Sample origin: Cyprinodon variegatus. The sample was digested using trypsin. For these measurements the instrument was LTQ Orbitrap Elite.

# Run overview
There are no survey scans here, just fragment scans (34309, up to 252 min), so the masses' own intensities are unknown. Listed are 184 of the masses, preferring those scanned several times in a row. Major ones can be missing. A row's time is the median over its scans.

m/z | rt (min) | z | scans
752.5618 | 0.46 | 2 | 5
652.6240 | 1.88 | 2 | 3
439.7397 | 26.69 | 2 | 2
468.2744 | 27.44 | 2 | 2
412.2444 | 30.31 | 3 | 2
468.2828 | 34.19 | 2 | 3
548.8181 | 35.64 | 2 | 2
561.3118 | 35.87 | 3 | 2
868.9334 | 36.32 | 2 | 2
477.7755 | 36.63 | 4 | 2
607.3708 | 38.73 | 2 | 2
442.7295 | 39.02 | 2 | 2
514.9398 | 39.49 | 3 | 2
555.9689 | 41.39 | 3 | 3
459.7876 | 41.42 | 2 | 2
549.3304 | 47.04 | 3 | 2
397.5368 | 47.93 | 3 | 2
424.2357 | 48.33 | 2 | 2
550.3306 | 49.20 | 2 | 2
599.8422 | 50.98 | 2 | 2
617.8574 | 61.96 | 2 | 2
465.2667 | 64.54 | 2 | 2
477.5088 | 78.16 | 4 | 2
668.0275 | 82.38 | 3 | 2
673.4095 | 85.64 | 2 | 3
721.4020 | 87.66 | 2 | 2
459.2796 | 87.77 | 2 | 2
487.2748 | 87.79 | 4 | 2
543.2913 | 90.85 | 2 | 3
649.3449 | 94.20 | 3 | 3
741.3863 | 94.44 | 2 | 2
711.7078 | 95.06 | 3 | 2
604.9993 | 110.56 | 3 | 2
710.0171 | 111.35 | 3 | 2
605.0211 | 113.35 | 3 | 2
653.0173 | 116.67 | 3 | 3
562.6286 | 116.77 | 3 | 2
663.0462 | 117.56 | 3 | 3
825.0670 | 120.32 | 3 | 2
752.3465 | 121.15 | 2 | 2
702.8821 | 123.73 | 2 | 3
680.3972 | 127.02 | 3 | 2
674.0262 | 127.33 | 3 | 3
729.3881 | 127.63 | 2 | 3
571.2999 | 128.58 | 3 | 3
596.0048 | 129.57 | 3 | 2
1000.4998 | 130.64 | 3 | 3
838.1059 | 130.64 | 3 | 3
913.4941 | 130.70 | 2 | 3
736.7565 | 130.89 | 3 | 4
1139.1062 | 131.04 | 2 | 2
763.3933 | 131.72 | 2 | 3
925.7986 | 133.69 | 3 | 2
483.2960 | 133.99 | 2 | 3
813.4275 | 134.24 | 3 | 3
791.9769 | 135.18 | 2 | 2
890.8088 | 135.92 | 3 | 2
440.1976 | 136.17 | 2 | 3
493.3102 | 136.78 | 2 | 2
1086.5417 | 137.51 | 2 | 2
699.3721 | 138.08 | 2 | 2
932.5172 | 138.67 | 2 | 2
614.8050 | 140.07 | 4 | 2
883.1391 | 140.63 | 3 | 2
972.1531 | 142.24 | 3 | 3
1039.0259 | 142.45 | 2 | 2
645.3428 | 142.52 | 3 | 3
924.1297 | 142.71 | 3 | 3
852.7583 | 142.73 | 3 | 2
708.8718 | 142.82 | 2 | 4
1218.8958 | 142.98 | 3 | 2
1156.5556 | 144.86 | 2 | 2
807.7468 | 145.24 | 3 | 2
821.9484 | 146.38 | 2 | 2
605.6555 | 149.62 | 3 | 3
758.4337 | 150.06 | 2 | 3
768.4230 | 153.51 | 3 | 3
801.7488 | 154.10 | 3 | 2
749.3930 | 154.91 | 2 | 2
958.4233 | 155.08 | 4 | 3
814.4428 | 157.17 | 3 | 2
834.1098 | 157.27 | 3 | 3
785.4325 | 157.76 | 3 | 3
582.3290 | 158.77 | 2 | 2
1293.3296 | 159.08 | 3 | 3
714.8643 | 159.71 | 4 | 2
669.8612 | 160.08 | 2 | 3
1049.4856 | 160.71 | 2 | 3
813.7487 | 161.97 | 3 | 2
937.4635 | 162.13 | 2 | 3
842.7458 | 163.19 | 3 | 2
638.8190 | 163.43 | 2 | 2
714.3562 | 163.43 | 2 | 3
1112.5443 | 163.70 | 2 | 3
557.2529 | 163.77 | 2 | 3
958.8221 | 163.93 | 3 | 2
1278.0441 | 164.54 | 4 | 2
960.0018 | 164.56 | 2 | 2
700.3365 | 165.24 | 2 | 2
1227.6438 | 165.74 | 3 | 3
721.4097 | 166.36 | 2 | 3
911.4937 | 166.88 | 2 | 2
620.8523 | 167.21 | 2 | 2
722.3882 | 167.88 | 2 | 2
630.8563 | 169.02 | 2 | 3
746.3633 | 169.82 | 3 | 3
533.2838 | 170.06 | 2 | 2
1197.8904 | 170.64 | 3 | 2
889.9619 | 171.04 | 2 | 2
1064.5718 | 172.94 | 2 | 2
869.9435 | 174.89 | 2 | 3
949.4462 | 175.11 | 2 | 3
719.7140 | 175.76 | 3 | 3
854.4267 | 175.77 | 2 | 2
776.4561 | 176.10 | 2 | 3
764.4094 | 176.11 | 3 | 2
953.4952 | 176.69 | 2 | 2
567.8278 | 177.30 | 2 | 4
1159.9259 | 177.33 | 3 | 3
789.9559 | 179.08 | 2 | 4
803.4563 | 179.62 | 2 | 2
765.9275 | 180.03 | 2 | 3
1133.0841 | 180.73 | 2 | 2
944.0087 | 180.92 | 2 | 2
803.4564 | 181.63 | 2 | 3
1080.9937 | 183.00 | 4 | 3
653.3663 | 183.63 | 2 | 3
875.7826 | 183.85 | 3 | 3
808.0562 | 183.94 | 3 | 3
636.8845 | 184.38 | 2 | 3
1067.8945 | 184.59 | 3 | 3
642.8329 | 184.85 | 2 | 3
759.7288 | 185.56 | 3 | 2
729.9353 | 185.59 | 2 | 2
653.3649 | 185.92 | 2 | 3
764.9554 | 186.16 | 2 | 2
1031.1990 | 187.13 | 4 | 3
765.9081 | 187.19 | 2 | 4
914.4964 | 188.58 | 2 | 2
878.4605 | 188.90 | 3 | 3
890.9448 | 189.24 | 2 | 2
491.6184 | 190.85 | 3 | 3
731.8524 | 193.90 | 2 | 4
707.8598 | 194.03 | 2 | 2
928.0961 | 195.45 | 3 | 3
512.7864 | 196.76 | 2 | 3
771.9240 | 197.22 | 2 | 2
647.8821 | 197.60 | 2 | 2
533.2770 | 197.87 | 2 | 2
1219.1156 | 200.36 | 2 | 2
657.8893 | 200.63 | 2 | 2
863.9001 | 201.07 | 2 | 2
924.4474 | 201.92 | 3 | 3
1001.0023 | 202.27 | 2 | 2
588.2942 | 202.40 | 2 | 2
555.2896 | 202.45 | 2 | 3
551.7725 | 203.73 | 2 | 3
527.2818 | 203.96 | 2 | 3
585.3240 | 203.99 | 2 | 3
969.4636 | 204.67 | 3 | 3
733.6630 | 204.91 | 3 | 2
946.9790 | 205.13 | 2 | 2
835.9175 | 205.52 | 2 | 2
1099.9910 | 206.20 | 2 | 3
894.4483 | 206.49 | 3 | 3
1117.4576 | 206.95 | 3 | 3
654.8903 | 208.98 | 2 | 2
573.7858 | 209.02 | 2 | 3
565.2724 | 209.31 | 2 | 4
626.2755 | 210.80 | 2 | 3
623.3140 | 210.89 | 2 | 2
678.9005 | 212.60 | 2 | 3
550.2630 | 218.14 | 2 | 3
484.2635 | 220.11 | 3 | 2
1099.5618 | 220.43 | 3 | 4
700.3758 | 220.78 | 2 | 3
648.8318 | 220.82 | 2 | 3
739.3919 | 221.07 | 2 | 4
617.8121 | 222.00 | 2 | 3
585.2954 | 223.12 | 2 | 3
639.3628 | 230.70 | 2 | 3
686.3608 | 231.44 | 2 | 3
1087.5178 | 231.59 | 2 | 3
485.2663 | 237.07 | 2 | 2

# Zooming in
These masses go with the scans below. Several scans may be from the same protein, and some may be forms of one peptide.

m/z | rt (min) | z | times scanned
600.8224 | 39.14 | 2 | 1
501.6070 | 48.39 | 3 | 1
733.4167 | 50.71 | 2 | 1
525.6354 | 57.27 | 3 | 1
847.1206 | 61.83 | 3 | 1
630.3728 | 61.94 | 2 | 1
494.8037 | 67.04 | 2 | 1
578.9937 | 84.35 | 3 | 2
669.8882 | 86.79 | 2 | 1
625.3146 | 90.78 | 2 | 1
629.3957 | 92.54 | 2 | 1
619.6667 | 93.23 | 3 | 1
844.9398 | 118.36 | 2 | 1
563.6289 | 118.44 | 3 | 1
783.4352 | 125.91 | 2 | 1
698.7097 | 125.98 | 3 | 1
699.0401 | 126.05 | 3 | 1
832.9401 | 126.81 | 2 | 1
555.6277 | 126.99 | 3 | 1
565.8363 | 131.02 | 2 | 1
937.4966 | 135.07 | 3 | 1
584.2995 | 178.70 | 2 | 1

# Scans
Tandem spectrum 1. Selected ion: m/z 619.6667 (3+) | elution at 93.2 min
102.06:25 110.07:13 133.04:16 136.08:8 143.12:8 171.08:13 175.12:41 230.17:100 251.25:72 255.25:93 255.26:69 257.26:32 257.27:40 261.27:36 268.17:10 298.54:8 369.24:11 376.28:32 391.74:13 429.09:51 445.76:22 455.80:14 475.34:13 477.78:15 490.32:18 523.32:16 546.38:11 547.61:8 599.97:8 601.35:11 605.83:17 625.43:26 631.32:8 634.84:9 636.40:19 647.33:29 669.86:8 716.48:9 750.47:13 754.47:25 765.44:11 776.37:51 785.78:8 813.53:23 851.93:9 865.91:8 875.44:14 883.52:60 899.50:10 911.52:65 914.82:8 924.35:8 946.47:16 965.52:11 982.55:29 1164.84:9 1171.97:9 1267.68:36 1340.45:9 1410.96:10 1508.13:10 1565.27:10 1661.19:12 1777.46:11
Suggested sequence: (+229.16)-RPGLEEAVEGAC(+57.02)AIR
How sure: 99%
Source protein: Isoleucine--tRNA ligase, mitochondrial (A0A3Q2FL69)
Annotated peaks: 102.06 immonium E; 133.04 immonium C(cam); 175.12 y1; 230.17 tag ion; 268.17 internal-PGL; 391.74 b5++; 523.32 b3-NH3; 605.83 b9++; 636.40 b4-NH3; 647.33 y6; 669.86 b11++; 765.44 b5-NH3; 776.37 y7; 875.44 y8; 883.52 a6; 911.52 b6; 946.47 y9; 965.52 b7-NH3; 982.55 b7; 1267.68 b10

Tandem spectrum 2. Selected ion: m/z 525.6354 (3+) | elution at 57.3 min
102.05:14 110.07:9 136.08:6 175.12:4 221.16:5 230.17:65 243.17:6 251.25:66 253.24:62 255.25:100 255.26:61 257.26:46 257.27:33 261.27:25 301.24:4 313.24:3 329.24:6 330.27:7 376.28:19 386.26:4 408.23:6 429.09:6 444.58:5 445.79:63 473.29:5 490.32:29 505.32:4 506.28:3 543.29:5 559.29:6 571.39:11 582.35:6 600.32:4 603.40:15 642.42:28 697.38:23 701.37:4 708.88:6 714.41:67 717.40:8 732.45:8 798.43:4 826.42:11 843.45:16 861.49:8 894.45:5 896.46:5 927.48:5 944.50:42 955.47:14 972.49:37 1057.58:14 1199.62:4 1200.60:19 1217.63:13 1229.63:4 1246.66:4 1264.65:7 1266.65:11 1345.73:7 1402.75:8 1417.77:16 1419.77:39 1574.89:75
Suggested sequence: (+229.16)-VRNDEELNK(+229.16)
How sure: 99%
Source protein: Histone H2A (A0A3Q2CXV7)
Annotated peaks: 102.05 immonium E; 230.17 tag ion; 243.17 b2++; 301.24 a1; 329.24 b1; 376.28 y1; 473.29 y2-NH3; 490.32 y2; 543.29 b7++; 571.39 a3; 582.35 b3-NH3; 600.32 b8++; 603.40 y3; 697.38 b4-NH3; 714.41 b4; 732.45 y4; 826.42 b5-NH3; 843.45 b5; 861.49 y5; 944.50 a6; 955.47 b6-NH3; 972.49 b6; 1199.62 b8; 1229.63 y8-NH3; 1246.66 y8; 1574.89 parent

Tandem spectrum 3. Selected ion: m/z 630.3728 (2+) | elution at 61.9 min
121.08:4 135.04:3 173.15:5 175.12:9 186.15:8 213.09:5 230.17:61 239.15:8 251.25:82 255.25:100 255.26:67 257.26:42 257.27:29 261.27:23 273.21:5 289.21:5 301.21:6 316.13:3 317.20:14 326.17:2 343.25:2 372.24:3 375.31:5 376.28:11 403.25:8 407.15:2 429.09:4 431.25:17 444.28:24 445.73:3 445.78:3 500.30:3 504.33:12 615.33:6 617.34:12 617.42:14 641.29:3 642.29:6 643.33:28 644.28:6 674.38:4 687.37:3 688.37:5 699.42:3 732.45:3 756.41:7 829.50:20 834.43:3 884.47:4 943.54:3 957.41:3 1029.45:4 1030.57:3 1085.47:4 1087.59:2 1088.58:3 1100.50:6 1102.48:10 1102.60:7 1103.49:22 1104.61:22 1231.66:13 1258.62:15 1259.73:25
Suggested sequence: (+229.16)-SNPDIQK(+229.16)
How sure: 99%
Source protein: Beta-hexosaminidase (A0A3Q2CRX3)
Annotated peaks: 230.17 tag ion; 289.21 a1; 317.20 b1; 376.28 y1; 403.25 a2; 431.25 b2; 500.30 a3; 504.33 y2; 615.33 a4; 617.42 y3; 643.33 b4; 732.45 y4; 756.41 b5; 829.50 y5; 884.47 b6; 943.54 y6; 1259.73 parent

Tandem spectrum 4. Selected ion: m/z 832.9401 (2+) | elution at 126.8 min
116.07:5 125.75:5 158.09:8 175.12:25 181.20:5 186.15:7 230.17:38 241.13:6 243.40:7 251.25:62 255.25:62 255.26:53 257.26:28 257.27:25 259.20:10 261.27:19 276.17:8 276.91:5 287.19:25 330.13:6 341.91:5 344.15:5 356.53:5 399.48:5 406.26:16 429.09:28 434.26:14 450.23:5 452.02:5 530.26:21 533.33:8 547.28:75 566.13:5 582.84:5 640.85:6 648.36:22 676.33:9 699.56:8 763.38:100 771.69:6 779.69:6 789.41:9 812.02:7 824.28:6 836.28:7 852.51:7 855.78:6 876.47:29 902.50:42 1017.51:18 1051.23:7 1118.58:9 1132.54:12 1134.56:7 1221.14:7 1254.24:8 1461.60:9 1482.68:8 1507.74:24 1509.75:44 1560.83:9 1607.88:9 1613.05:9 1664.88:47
Suggested sequence: (+229.16)-GFVDDIIEPSSTR
How sure: 99%
Source protein: Propionyl-CoA carboxylase beta chain, mitochondrial (A0A3Q2DBE6)
Annotated peaks: 158.09 y1-NH3; 175.12 y1; 230.17 tag ion; 259.20 a1; 276.17 y2; 287.19 b1; 330.13 internal-VDD; 344.15 internal-DDI; 406.26 a2; 434.26 b2; 450.23 y4; 530.26 y5-NH3; 533.33 b3; 547.28 y5; 648.36 b4; 676.33 y6; 763.38 b5; 789.41 y7; 876.47 b6; 902.50 y8; 1017.51 y9; 1118.58 b8; 1132.54 y10; 1664.88 parent

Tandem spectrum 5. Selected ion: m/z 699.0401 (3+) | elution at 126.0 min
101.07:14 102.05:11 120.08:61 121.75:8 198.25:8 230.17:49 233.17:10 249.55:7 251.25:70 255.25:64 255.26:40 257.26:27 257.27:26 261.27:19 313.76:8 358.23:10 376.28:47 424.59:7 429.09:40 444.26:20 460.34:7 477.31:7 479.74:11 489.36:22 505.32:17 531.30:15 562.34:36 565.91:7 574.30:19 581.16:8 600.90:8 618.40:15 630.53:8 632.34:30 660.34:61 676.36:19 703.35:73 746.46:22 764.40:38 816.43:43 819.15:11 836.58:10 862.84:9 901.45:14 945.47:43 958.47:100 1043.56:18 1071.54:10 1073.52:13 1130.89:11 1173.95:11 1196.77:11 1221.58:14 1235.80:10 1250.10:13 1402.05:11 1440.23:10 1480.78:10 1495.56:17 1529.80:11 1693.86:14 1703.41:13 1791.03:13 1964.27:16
Suggested sequence: (+229.16)-QSEELEQFQ(+0.98)QELK(+229.16)
How sure: 35%
Lower-ranked matches: (+229.16)-QSEELEQFQQELK(+229.16) via the M+1 peak (30%); (+229.16)-QSEELEQ(+0.98)FQQELK(+229.16) (25%)
A deamidated peptide is hard to tell from a heavier isotope of the unmodified one.
Source protein: Vacuolar protein sorting 13 homolog C (A0A3Q2C888)
Annotated peaks under the best match: 101.07 immonium Q; 102.05 immonium E; 120.08 immonium F; 230.17 tag ion; 358.23 b1; 376.28 y1; 489.36 y2; 574.30 b3; 618.40 y3; 703.35 b4; 746.46 y4; 816.43 b5; 945.47 b6; 1073.52 b7

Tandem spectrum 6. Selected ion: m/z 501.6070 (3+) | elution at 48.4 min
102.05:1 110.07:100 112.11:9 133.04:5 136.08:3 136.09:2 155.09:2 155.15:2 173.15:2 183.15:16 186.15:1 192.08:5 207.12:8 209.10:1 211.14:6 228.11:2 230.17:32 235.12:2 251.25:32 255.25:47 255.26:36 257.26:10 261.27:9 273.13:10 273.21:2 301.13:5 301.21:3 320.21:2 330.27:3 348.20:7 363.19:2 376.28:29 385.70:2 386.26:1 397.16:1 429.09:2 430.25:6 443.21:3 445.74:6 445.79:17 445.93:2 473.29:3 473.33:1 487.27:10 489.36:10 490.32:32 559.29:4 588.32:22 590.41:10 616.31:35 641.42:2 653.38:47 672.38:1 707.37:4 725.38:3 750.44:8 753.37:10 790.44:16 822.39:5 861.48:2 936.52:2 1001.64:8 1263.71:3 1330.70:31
Suggested sequence: (+229.16)-AEGEHC(+57.02)TLK(+229.16)
How sure: 99%
Source protein: Calcium-transporting ATPase (A0A3Q2G8D6)
Annotated peaks: 102.05 immonium E; 110.07 immonium H; 133.04 immonium C(cam); 230.17 tag ion; 273.21 a1; 301.21 b1; 376.28 y1; 430.25 b2; 487.27 b3; 489.36 y2; 588.32 a4; 590.41 y3; 616.31 b4; 725.38 a5; 750.44 y4; 753.37 b5

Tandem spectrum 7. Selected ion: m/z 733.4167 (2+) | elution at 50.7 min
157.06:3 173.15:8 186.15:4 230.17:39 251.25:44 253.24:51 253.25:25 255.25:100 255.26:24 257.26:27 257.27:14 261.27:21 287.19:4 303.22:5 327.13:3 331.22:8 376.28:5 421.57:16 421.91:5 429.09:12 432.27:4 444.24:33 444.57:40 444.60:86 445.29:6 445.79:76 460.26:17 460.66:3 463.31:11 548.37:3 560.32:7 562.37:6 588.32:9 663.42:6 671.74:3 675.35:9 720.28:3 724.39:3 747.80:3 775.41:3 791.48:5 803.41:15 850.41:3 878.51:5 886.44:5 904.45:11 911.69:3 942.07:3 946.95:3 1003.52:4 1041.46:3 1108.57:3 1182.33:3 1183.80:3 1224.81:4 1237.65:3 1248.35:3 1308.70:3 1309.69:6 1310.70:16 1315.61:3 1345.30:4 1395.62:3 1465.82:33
Suggested sequence: (+229.16)-TEQSQTVSK(+229.16)
How sure: 99%
Source protein: Vacuolar protein sorting 13 homolog C (A0A3Q2C888)
Annotated peaks: 230.17 tag ion; 303.22 a1; 331.22 b1; 376.28 y1; 432.27 a2; 445.29 y2-H2O; 460.26 b2; 463.31 y2; 560.32 a3; 562.37 y3; 588.32 b3; 663.42 y4; 675.35 b4; 775.41 a5; 791.48 y5; 803.41 b5; 878.51 y6; 886.44 b6-H2O; 904.45 b6; 1003.52 b7; 1465.82 parent

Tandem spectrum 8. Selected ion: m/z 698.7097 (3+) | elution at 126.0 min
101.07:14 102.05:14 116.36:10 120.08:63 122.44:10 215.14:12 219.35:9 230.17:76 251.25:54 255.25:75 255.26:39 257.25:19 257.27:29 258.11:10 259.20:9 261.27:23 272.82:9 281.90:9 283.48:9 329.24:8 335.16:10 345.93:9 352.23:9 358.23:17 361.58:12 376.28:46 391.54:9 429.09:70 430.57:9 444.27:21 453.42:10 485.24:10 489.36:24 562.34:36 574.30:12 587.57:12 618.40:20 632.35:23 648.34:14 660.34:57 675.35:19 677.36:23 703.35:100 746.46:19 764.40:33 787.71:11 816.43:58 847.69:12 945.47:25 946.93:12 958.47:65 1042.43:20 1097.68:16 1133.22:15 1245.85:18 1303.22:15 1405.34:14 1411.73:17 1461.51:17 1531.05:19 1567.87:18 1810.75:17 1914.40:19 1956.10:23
Suggested sequence: (+229.16)-QSEELEQFQQELK(+229.16)
How sure: 99%
Source protein: Vacuolar protein sorting 13 homolog C (A0A3Q2C888)
Annotated peaks: 101.07 immonium Q; 102.05 immonium E; 120.08 immonium F; 230.17 tag ion; 358.23 b1; 376.28 y1; 489.36 y2; 574.30 b3; 618.40 y3; 675.35 a4; 703.35 b4; 746.46 y4; 816.43 b5; 945.47 b6

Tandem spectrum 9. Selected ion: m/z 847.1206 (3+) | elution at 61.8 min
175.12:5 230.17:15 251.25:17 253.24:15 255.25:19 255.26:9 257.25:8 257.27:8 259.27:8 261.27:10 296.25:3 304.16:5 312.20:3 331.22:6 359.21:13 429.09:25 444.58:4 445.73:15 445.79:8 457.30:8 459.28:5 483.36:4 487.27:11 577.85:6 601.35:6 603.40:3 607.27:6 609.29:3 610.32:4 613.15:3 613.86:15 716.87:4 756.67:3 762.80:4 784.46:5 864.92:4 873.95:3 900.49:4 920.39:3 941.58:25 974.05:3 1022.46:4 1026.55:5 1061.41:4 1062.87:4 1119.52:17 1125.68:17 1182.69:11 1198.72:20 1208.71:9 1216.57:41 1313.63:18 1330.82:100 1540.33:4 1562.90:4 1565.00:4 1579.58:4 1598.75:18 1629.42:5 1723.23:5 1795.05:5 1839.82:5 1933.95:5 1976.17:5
Suggested sequence: (+229.16)-EQPK(+229.16)PSTPPPSQTVSSEER
How sure: 99%
Source protein: glycogenin glucosyltransferase (A0A3Q2G3G6)
Annotated peaks: 175.12 y1; 230.17 tag ion; 304.16 y2; 331.22 a1; 359.21 b1; 459.28 a2; 487.27 b2; 607.27 y5; 610.32 internal-PPSQTV; 613.86 b7++; 941.58 b4; 1022.46 y9; 1119.52 y10; 1125.68 b6; 1208.71 b7-H2O; 1216.57 y11; 1313.63 y12; 1598.75 y15

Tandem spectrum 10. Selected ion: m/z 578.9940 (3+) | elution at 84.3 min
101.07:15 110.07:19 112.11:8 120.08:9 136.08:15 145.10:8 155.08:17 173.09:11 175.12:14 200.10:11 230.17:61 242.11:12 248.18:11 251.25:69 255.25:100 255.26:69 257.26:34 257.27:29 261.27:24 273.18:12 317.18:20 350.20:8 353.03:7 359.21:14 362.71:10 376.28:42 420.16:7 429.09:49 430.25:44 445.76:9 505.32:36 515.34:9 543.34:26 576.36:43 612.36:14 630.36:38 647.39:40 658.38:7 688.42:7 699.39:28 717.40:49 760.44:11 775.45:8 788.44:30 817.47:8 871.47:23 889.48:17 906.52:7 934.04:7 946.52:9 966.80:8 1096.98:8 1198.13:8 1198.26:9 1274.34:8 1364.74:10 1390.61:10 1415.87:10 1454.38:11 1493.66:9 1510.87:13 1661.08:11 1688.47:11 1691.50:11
Suggested sequence: (+229.16)-EALSSATAQAAEK(+229.16)
How sure: 99%
Source protein: Vacuolar protein sorting 13 homolog C (A0A3Q2C888)
Annotated peaks: 101.07 immonium Q; 230.17 tag ion; 359.21 b1; 376.28 y1; 430.25 b2; 505.32 y2; 515.34 a3; 543.34 b3; 576.36 y3; 612.36 b4-H2O; 630.36 b4; 647.39 y4; 699.39 b5-H2O; 717.40 b5; 760.44 a6; 775.45 y5; 788.44 b6; 871.47 b7-H2O; 889.48 b7

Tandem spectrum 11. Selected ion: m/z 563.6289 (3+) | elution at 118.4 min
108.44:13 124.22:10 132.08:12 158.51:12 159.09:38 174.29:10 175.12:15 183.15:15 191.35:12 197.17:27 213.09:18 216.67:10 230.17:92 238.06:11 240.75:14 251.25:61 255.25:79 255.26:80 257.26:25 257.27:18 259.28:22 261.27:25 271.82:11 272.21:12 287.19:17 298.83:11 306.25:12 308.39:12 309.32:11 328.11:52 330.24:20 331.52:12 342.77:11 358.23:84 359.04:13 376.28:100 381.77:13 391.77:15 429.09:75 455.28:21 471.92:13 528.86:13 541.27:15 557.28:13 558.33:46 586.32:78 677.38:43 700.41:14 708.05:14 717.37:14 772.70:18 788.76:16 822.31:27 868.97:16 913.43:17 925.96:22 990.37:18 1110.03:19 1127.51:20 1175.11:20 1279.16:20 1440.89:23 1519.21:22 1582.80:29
Suggested sequence: (+229.16)-GAPMPDDVDWK(+229.16)
How sure: 99%
Source protein: P1, F-box associated domain containing (A0A3Q2CXG2)
Annotated peaks: 159.09 immonium W; 230.17 tag ion; 287.19 b1; 328.11 internal-PDD; 330.24 a2; 358.23 b2; 376.28 y1; 455.28 b3; 558.33 a4; 586.32 b4; 677.38 y3; 913.43 b7; 1127.51 b9

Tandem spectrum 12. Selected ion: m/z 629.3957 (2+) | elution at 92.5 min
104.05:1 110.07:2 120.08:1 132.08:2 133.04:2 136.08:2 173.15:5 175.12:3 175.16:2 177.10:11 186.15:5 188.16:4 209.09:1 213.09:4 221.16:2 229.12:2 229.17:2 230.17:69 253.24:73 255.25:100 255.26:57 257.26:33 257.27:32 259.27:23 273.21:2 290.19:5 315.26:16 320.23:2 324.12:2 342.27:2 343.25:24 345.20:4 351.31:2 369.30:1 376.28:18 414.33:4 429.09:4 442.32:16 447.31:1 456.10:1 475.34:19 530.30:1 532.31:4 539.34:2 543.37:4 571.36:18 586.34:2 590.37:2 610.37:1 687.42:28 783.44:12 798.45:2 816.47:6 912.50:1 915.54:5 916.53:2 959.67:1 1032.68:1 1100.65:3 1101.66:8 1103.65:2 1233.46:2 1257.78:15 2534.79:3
Suggested sequence: (+229.16)-IVEPDVK(+229.16)
How sure: 99%
Source protein: RPE-retinal G protein-coupled receptor (A0A3Q2CKL9)
Annotated peaks: 230.17 tag ion; 315.26 a1; 343.25 b1; 376.28 y1; 414.33 a2; 442.32 b2; 475.34 y2; 543.37 a3; 571.36 b3; 590.37 y3; 687.42 y4; 783.44 b5; 816.47 y5; 915.54 y6; 1257.78 parent

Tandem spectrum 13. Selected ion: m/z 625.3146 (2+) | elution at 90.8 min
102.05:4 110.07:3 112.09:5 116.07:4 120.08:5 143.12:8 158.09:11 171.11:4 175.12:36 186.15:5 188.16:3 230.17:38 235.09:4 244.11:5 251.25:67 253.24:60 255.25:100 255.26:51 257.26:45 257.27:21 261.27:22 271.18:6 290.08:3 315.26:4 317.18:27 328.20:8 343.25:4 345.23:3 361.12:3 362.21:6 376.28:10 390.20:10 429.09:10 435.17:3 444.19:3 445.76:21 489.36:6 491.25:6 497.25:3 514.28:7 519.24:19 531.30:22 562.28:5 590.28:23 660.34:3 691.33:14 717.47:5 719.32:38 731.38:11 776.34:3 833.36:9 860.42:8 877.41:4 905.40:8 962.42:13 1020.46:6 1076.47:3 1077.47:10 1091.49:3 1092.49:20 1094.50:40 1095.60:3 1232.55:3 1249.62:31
Suggested sequence: (+229.16)-C(+57.02)EAEWGLR
How sure: 99%
Source protein: P1, F-box associated domain containing (A0A3Q2CXG2)
Annotated peaks: 102.05 immonium E; 112.09 immonium R-NH3; 158.09 y1-NH3; 175.12 y1; 230.17 tag ion; 271.18 y2-NH3; 328.20 y3-NH3; 345.23 y3; 362.21 a1; 390.20 b1; 444.19 internal-AEWG; 491.25 a2; 514.28 y4-NH3; 519.24 b2; 531.30 y4; 562.28 a3; 590.28 b3; 660.34 y5; 691.33 a4; 719.32 b4; 731.38 y6; 860.42 y7; 877.41 a5; 905.40 b5; 962.42 b6; 1249.62 parent

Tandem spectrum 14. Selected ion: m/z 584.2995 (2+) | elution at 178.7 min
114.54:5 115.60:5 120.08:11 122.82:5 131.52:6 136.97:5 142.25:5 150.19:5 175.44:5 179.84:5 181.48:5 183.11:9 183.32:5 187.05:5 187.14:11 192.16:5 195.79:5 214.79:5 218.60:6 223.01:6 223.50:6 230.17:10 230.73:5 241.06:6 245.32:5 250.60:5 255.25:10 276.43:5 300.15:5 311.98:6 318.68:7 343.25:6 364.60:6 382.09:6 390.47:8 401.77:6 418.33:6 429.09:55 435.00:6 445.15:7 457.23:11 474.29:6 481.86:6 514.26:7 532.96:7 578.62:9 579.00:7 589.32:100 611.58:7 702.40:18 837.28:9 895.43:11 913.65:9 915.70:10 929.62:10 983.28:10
Suggested sequence: unknown

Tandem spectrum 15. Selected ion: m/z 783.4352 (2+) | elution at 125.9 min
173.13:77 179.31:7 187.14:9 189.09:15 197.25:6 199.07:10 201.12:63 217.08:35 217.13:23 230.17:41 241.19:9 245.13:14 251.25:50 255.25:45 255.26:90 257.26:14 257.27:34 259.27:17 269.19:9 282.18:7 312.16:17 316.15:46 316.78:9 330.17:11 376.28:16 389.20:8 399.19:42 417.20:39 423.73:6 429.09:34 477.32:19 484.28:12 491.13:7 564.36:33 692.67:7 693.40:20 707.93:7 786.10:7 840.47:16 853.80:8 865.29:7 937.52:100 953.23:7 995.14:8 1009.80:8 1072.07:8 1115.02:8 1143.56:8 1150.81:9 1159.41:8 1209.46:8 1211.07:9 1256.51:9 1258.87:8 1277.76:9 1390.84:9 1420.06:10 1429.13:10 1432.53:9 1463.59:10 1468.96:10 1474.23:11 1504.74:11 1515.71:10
Suggested sequence: SLDTIVPFESTK(+229.16)
How sure: 99%
Source protein: Propionyl-CoA carboxylase beta chain, mitochondrial (A0A3Q2DBE6)
Annotated peaks: 173.13 a2; 201.12 b2; 230.17 tag ion; 312.16 internal-LDT-H2O; 316.15 b3; 330.17 internal-LDT; 376.28 y1; 389.20 a4; 399.19 b4-H2O; 417.20 b4; 477.32 y2; 564.36 y3; 693.40 y4; 840.47 y5; 937.52 y6

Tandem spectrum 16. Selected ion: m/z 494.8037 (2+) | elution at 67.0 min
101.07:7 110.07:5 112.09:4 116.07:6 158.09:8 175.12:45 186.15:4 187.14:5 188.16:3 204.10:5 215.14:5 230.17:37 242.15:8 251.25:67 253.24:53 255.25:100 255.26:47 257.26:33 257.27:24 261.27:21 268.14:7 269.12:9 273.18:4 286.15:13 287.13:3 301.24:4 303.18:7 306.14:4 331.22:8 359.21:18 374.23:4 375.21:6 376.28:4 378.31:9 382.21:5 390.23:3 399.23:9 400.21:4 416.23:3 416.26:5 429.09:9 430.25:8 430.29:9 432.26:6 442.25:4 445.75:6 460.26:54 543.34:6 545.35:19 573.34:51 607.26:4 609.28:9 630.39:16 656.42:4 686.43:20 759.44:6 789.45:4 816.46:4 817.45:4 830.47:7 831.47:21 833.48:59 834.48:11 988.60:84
Suggested sequence: (+229.16)-ETLLAGR
How sure: 90%
Source protein: non-specific serine/threonine protein kinase (A0A3Q2CAV2)
Annotated peaks: 112.09 immonium R-NH3; 158.09 y1-NH3; 175.12 y1; 230.17 tag ion; 242.15 internal-LAG; 286.15 y3-NH3; 303.18 y3; 331.22 a1; 359.21 b1; 399.23 y4-NH3; 416.26 y4; 432.26 a2; 442.25 b2-H2O; 460.26 b2; 545.35 a3; 573.34 b3; 630.39 y6; 686.43 b4; 988.60 parent

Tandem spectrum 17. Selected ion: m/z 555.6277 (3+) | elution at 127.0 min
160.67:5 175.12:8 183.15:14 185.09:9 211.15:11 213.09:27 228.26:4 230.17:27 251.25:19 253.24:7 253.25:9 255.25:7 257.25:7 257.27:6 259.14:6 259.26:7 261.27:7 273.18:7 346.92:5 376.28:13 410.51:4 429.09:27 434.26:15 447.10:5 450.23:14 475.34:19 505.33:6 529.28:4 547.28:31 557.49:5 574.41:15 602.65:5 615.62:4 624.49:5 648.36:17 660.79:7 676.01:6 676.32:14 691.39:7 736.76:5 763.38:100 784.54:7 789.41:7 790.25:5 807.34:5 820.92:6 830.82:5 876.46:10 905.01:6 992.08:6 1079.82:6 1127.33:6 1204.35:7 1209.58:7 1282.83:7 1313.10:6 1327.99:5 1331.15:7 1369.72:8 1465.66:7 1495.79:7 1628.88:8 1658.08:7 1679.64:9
Same neutral mass as scan 4, at another charge and at about the same time. Recurring here: that scan's b4, b5, b6, y1, y4, y5, y6 and y7.
Suggested sequence: (+229.16)-GFVDDIIEPSSTR
How sure: 99%
Source protein: Propionyl-CoA carboxylase beta chain, mitochondrial (A0A3Q2DBE6)
Annotated peaks: 175.12 y1; 230.17 tag ion; 259.14 y2-NH3; 434.26 b2; 450.23 y4; 505.33 a3; 529.28 y5-H2O; 547.28 y5; 648.36 b4; 676.32 y6; 763.38 b5; 789.41 y7; 876.46 b6

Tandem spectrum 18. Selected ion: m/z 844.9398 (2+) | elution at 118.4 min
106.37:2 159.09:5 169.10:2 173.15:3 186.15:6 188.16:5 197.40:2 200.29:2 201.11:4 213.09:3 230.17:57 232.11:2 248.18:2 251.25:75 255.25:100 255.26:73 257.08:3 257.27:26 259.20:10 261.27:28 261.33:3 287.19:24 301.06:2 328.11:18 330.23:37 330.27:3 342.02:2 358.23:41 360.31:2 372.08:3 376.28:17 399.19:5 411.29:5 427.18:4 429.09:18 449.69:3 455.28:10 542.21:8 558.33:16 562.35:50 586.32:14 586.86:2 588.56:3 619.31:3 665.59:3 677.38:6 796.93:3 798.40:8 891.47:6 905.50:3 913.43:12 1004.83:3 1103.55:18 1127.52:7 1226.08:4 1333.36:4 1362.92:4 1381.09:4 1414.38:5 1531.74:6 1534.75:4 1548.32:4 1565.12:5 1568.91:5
The same neutral mass as scan 11, in a different charge state and at about the same time. Shared peaks include scan 11's b1, b2, b3, b4, b7, b9, y1 and y3.
Suggested sequence: (+229.16)-GAPMPDDVDWK(+229.16)
How sure: 99%
Source protein: P1, F-box associated domain containing (A0A3Q2CXG2)
Annotated peaks: 159.09 immonium W; 230.17 tag ion; 259.20 a1; 287.19 b1; 328.11 internal-PDD; 330.23 a2; 358.23 b2; 376.28 y1; 427.18 internal-PDDV; 455.28 b3; 542.21 internal-PDDVD; 558.33 a4; 562.35 y2; 586.32 b4; 677.38 y3; 798.40 b6; 891.47 y5; 913.43 b7; 1103.55 y7; 1127.52 b9

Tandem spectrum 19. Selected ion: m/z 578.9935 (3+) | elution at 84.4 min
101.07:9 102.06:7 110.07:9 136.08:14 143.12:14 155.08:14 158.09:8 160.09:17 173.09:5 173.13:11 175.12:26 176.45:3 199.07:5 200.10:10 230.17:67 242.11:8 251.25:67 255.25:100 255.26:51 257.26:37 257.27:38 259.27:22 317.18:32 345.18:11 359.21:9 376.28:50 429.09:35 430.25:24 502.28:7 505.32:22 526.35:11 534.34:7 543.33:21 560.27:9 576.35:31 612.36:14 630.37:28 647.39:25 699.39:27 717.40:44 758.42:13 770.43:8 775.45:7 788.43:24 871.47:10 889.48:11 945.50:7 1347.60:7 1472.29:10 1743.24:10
The same precursor as scan 10 and at about the same time. The peaks in common include scan 10's b5, b6, b7, y1, y2, y3, y4 and y5.
Suggested sequence: (+229.16)-EALSSATAQAAEK(+229.16)
How sure: 99%
Source protein: Vacuolar protein sorting 13 homolog C (A0A3Q2C888)
Annotated peaks: 101.07 immonium Q; 102.06 immonium E; 230.17 tag ion; 359.21 b1; 376.28 y1; 430.25 b2; 505.32 y2; 543.33 b3; 576.35 y3; 612.36 b4-H2O; 630.37 b4; 647.39 y4; 699.39 b5-H2O; 717.40 b5; 758.42 y5-NH3; 770.43 b6-H2O; 775.45 y5; 788.43 b6; 871.47 b7-H2O; 889.48 b7

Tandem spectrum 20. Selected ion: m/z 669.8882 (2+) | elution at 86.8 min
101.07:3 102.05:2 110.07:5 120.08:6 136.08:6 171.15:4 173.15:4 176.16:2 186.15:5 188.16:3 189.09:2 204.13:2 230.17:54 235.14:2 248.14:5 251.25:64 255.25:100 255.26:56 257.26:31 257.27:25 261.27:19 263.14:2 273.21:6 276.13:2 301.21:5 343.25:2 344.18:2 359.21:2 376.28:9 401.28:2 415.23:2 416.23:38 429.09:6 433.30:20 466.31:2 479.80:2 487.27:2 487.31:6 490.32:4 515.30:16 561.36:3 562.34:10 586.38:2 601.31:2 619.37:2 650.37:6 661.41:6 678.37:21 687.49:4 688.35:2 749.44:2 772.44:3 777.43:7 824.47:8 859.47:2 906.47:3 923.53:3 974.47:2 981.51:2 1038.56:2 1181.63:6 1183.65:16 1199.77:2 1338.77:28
Suggested sequence: (+229.16)-ADVYVEGK(+229.16)
How sure: 99%
Source protein: Isoleucine--tRNA ligase, mitochondrial (A0A3Q2FL69)
Annotated peaks: 102.05 immonium E; 136.08 immonium Y; 230.17 tag ion; 273.21 a1; 301.21 b1; 376.28 y1; 416.23 b2; 433.30 y2; 487.31 a3; 515.30 b3; 562.34 y3; 650.37 a4; 661.41 y4; 678.37 b4; 749.44 a5; 777.43 b5; 824.47 y5; 906.47 b6; 923.53 y6; 1038.56 y7; 1338.77 parent

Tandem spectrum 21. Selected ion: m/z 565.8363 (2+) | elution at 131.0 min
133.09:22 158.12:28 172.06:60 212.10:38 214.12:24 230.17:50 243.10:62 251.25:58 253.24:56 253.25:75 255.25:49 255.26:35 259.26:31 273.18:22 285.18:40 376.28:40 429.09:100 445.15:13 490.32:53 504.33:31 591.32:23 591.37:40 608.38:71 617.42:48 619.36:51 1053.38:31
Suggested sequence: (+42.01)-EGTALIQK(+229.16)
How sure: 60%
Source protein: Putative sodium-coupled neutral amino acid transporter 11 (A0A3Q2DPC0), if the peptide is right
Annotated peaks: 172.06 b1; 230.17 tag ion; 376.28 y1; 504.33 y2; 617.42 y3

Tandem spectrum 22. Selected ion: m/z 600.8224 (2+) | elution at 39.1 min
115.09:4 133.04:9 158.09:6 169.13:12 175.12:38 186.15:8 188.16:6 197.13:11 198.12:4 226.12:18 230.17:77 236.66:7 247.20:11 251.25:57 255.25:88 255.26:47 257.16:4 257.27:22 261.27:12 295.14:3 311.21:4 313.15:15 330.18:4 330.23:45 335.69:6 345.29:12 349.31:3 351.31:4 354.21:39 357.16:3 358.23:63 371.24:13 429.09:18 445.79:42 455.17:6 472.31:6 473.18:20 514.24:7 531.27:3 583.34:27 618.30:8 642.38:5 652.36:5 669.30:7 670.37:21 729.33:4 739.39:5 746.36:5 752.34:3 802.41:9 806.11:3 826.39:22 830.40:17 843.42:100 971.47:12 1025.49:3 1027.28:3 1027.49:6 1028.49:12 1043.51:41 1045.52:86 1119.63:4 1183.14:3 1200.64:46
Suggested sequence: (+229.16)-QPQSC(+57.02)PVR
How sure: 99%
Source protein: Vacuolar protein sorting 13 homolog C (A0A3Q2C888)
Annotated peaks: 133.04 immonium C(cam); 158.09 y1-NH3; 175.12 y1; 230.17 tag ion; 257.16 y2-NH3; 295.14 internal-PQS-H2O; 313.15 internal-PQS; 330.23 a1; 354.21 y3-NH3; 357.16 internal-C(+57.02)PV; 358.23 b1; 371.24 y3; 473.18 internal-PQSC(+57.02); 514.24 y4-NH3; 531.27 y4; 583.34 b3; 618.30 y5; 642.38 a4; 652.36 b4-H2O; 669.30 internal-PQSC(+57.02)PV; 670.37 b4; 729.33 y6-NH3; 746.36 y6; 802.41 a5; 826.39 y7-NH3; 830.40 b5; 843.42 y7; 1200.64 parent

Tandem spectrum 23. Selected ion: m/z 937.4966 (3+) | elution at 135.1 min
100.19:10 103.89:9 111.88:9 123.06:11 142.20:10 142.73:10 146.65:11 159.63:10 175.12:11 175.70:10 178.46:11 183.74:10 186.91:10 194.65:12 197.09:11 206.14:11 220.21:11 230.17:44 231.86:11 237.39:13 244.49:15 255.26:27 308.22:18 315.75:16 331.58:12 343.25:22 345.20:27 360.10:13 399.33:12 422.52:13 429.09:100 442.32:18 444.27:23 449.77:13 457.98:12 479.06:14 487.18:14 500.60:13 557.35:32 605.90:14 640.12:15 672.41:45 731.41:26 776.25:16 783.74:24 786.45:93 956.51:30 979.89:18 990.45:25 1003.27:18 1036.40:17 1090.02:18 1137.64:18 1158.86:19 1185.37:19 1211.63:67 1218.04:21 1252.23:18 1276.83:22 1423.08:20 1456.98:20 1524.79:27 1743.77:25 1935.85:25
Suggested sequence: (+229.16)-IVTENLGEANTLDPSAPQQEVSLR
How sure: 90%
Source protein: Vacuolar protein sorting 13 homolog C (A0A3Q2C888)
Annotated peaks: 175.12 y1; 230.17 tag ion; 343.25 b1; 442.32 b2; 672.41 b4; 731.41 y6; 786.45 b5; 956.51 y8; 1211.63 y11

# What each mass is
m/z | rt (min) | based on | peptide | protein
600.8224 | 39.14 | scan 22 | (+229.16)-QPQSC(+57.02)PVR | Vacuolar protein sorting 13 homolog C (A0A3Q2C888)
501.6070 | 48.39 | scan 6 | (+229.16)-AEGEHC(+57.02)TLK(+229.16) | Calcium-transporting ATPase (A0A3Q2G8D6)
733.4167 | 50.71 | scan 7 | (+229.16)-TEQSQTVSK(+229.16) | Vacuolar protein sorting 13 homolog C (A0A3Q2C888)
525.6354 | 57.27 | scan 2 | (+229.16)-VRNDEELNK(+229.16) | Histone H2A (A0A3Q2CXV7)
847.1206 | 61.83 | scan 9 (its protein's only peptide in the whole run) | (+229.16)-EQPK(+229.16)PSTPPPSQTVSSEER | glycogenin glucosyltransferase (A0A3Q2G3G6) (rests on one peptide)
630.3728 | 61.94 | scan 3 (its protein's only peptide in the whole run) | (+229.16)-SNPDIQK(+229.16) | Beta-hexosaminidase (A0A3Q2CRX3) (rests on one peptide)
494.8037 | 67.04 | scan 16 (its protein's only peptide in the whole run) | (+229.16)-ETLLAGR | non-specific serine/threonine protein kinase (A0A3Q2CAV2) (rests on one peptide)
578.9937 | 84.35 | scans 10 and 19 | (+229.16)-EALSSATAQAAEK(+229.16) | Vacuolar protein sorting 13 homolog C (A0A3Q2C888)
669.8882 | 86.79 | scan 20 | (+229.16)-ADVYVEGK(+229.16) | Isoleucine--tRNA ligase, mitochondrial (A0A3Q2FL69)
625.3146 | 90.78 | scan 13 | (+229.16)-C(+57.02)EAEWGLR | P1, F-box associated domain containing (A0A3Q2CXG2)
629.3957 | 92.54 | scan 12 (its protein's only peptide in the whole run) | (+229.16)-IVEPDVK(+229.16) | RPE-retinal G protein-coupled receptor (A0A3Q2CKL9) (rests on one peptide)
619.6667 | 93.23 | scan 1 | (+229.16)-RPGLEEAVEGAC(+57.02)AIR | Isoleucine--tRNA ligase, mitochondrial (A0A3Q2FL69)
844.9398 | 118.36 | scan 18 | (+229.16)-GAPMPDDVDWK(+229.16) | P1, F-box associated domain containing (A0A3Q2CXG2)
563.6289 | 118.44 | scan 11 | (+229.16)-GAPMPDDVDWK(+229.16) | P1, F-box associated domain containing (A0A3Q2CXG2)
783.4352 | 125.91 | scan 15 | SLDTIVPFESTK(+229.16) | Propionyl-CoA carboxylase beta chain, mitochondrial (A0A3Q2DBE6)
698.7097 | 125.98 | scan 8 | (+229.16)-QSEELEQFQQELK(+229.16) | Vacuolar protein sorting 13 homolog C (A0A3Q2C888)
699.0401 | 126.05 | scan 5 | (+229.16)-QSEELEQFQ(+0.98)QELK(+229.16) (uncertain) | Vacuolar protein sorting 13 homolog C (A0A3Q2C888)
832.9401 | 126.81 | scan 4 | (+229.16)-GFVDDIIEPSSTR | Propionyl-CoA carboxylase beta chain, mitochondrial (A0A3Q2DBE6)
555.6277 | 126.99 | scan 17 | (+229.16)-GFVDDIIEPSSTR | Propionyl-CoA carboxylase beta chain, mitochondrial (A0A3Q2DBE6)
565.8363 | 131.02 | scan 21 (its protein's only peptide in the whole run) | (+42.01)-EGTALIQK(+229.16) (uncertain) | Putative sodium-coupled neutral amino acid transporter 11 (A0A3Q2DPC0), if the peptide is right (rests on one peptide)
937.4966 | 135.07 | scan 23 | (+229.16)-IVTENLGEANTLDPSAPQQEVSLR | Vacuolar protein sorting 13 homolog C (A0A3Q2C888)
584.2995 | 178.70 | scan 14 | no label | -

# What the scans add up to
- Scans 1 and 20: 2 peptides of Isoleucine--tRNA ligase, mitochondrial (A0A3Q2FL69). These scans cover residues 642-649 and 895-909 of its 1036 residues.
- Scans 4, 15 and 17: 2 peptides of Propionyl-CoA carboxylase beta chain, mitochondrial (A0A3Q2DBE6). These scans cover residues 322-333 and 521-533 of its 560 residues.
- Scans 5, 7, 8, 10, 19, 22 and 23: 5 peptides of Vacuolar protein sorting 13 homolog C (A0A3Q2C888). These scans cover residues 283-291, 930-942, 1087-1110, 2129-2141 and 2224-2231 of its 2798 residues.
- Scans 11, 13 and 18: 2 peptides of P1, F-box associated domain containing (A0A3Q2CXG2). These scans cover residues 10-28 of its 233 residues.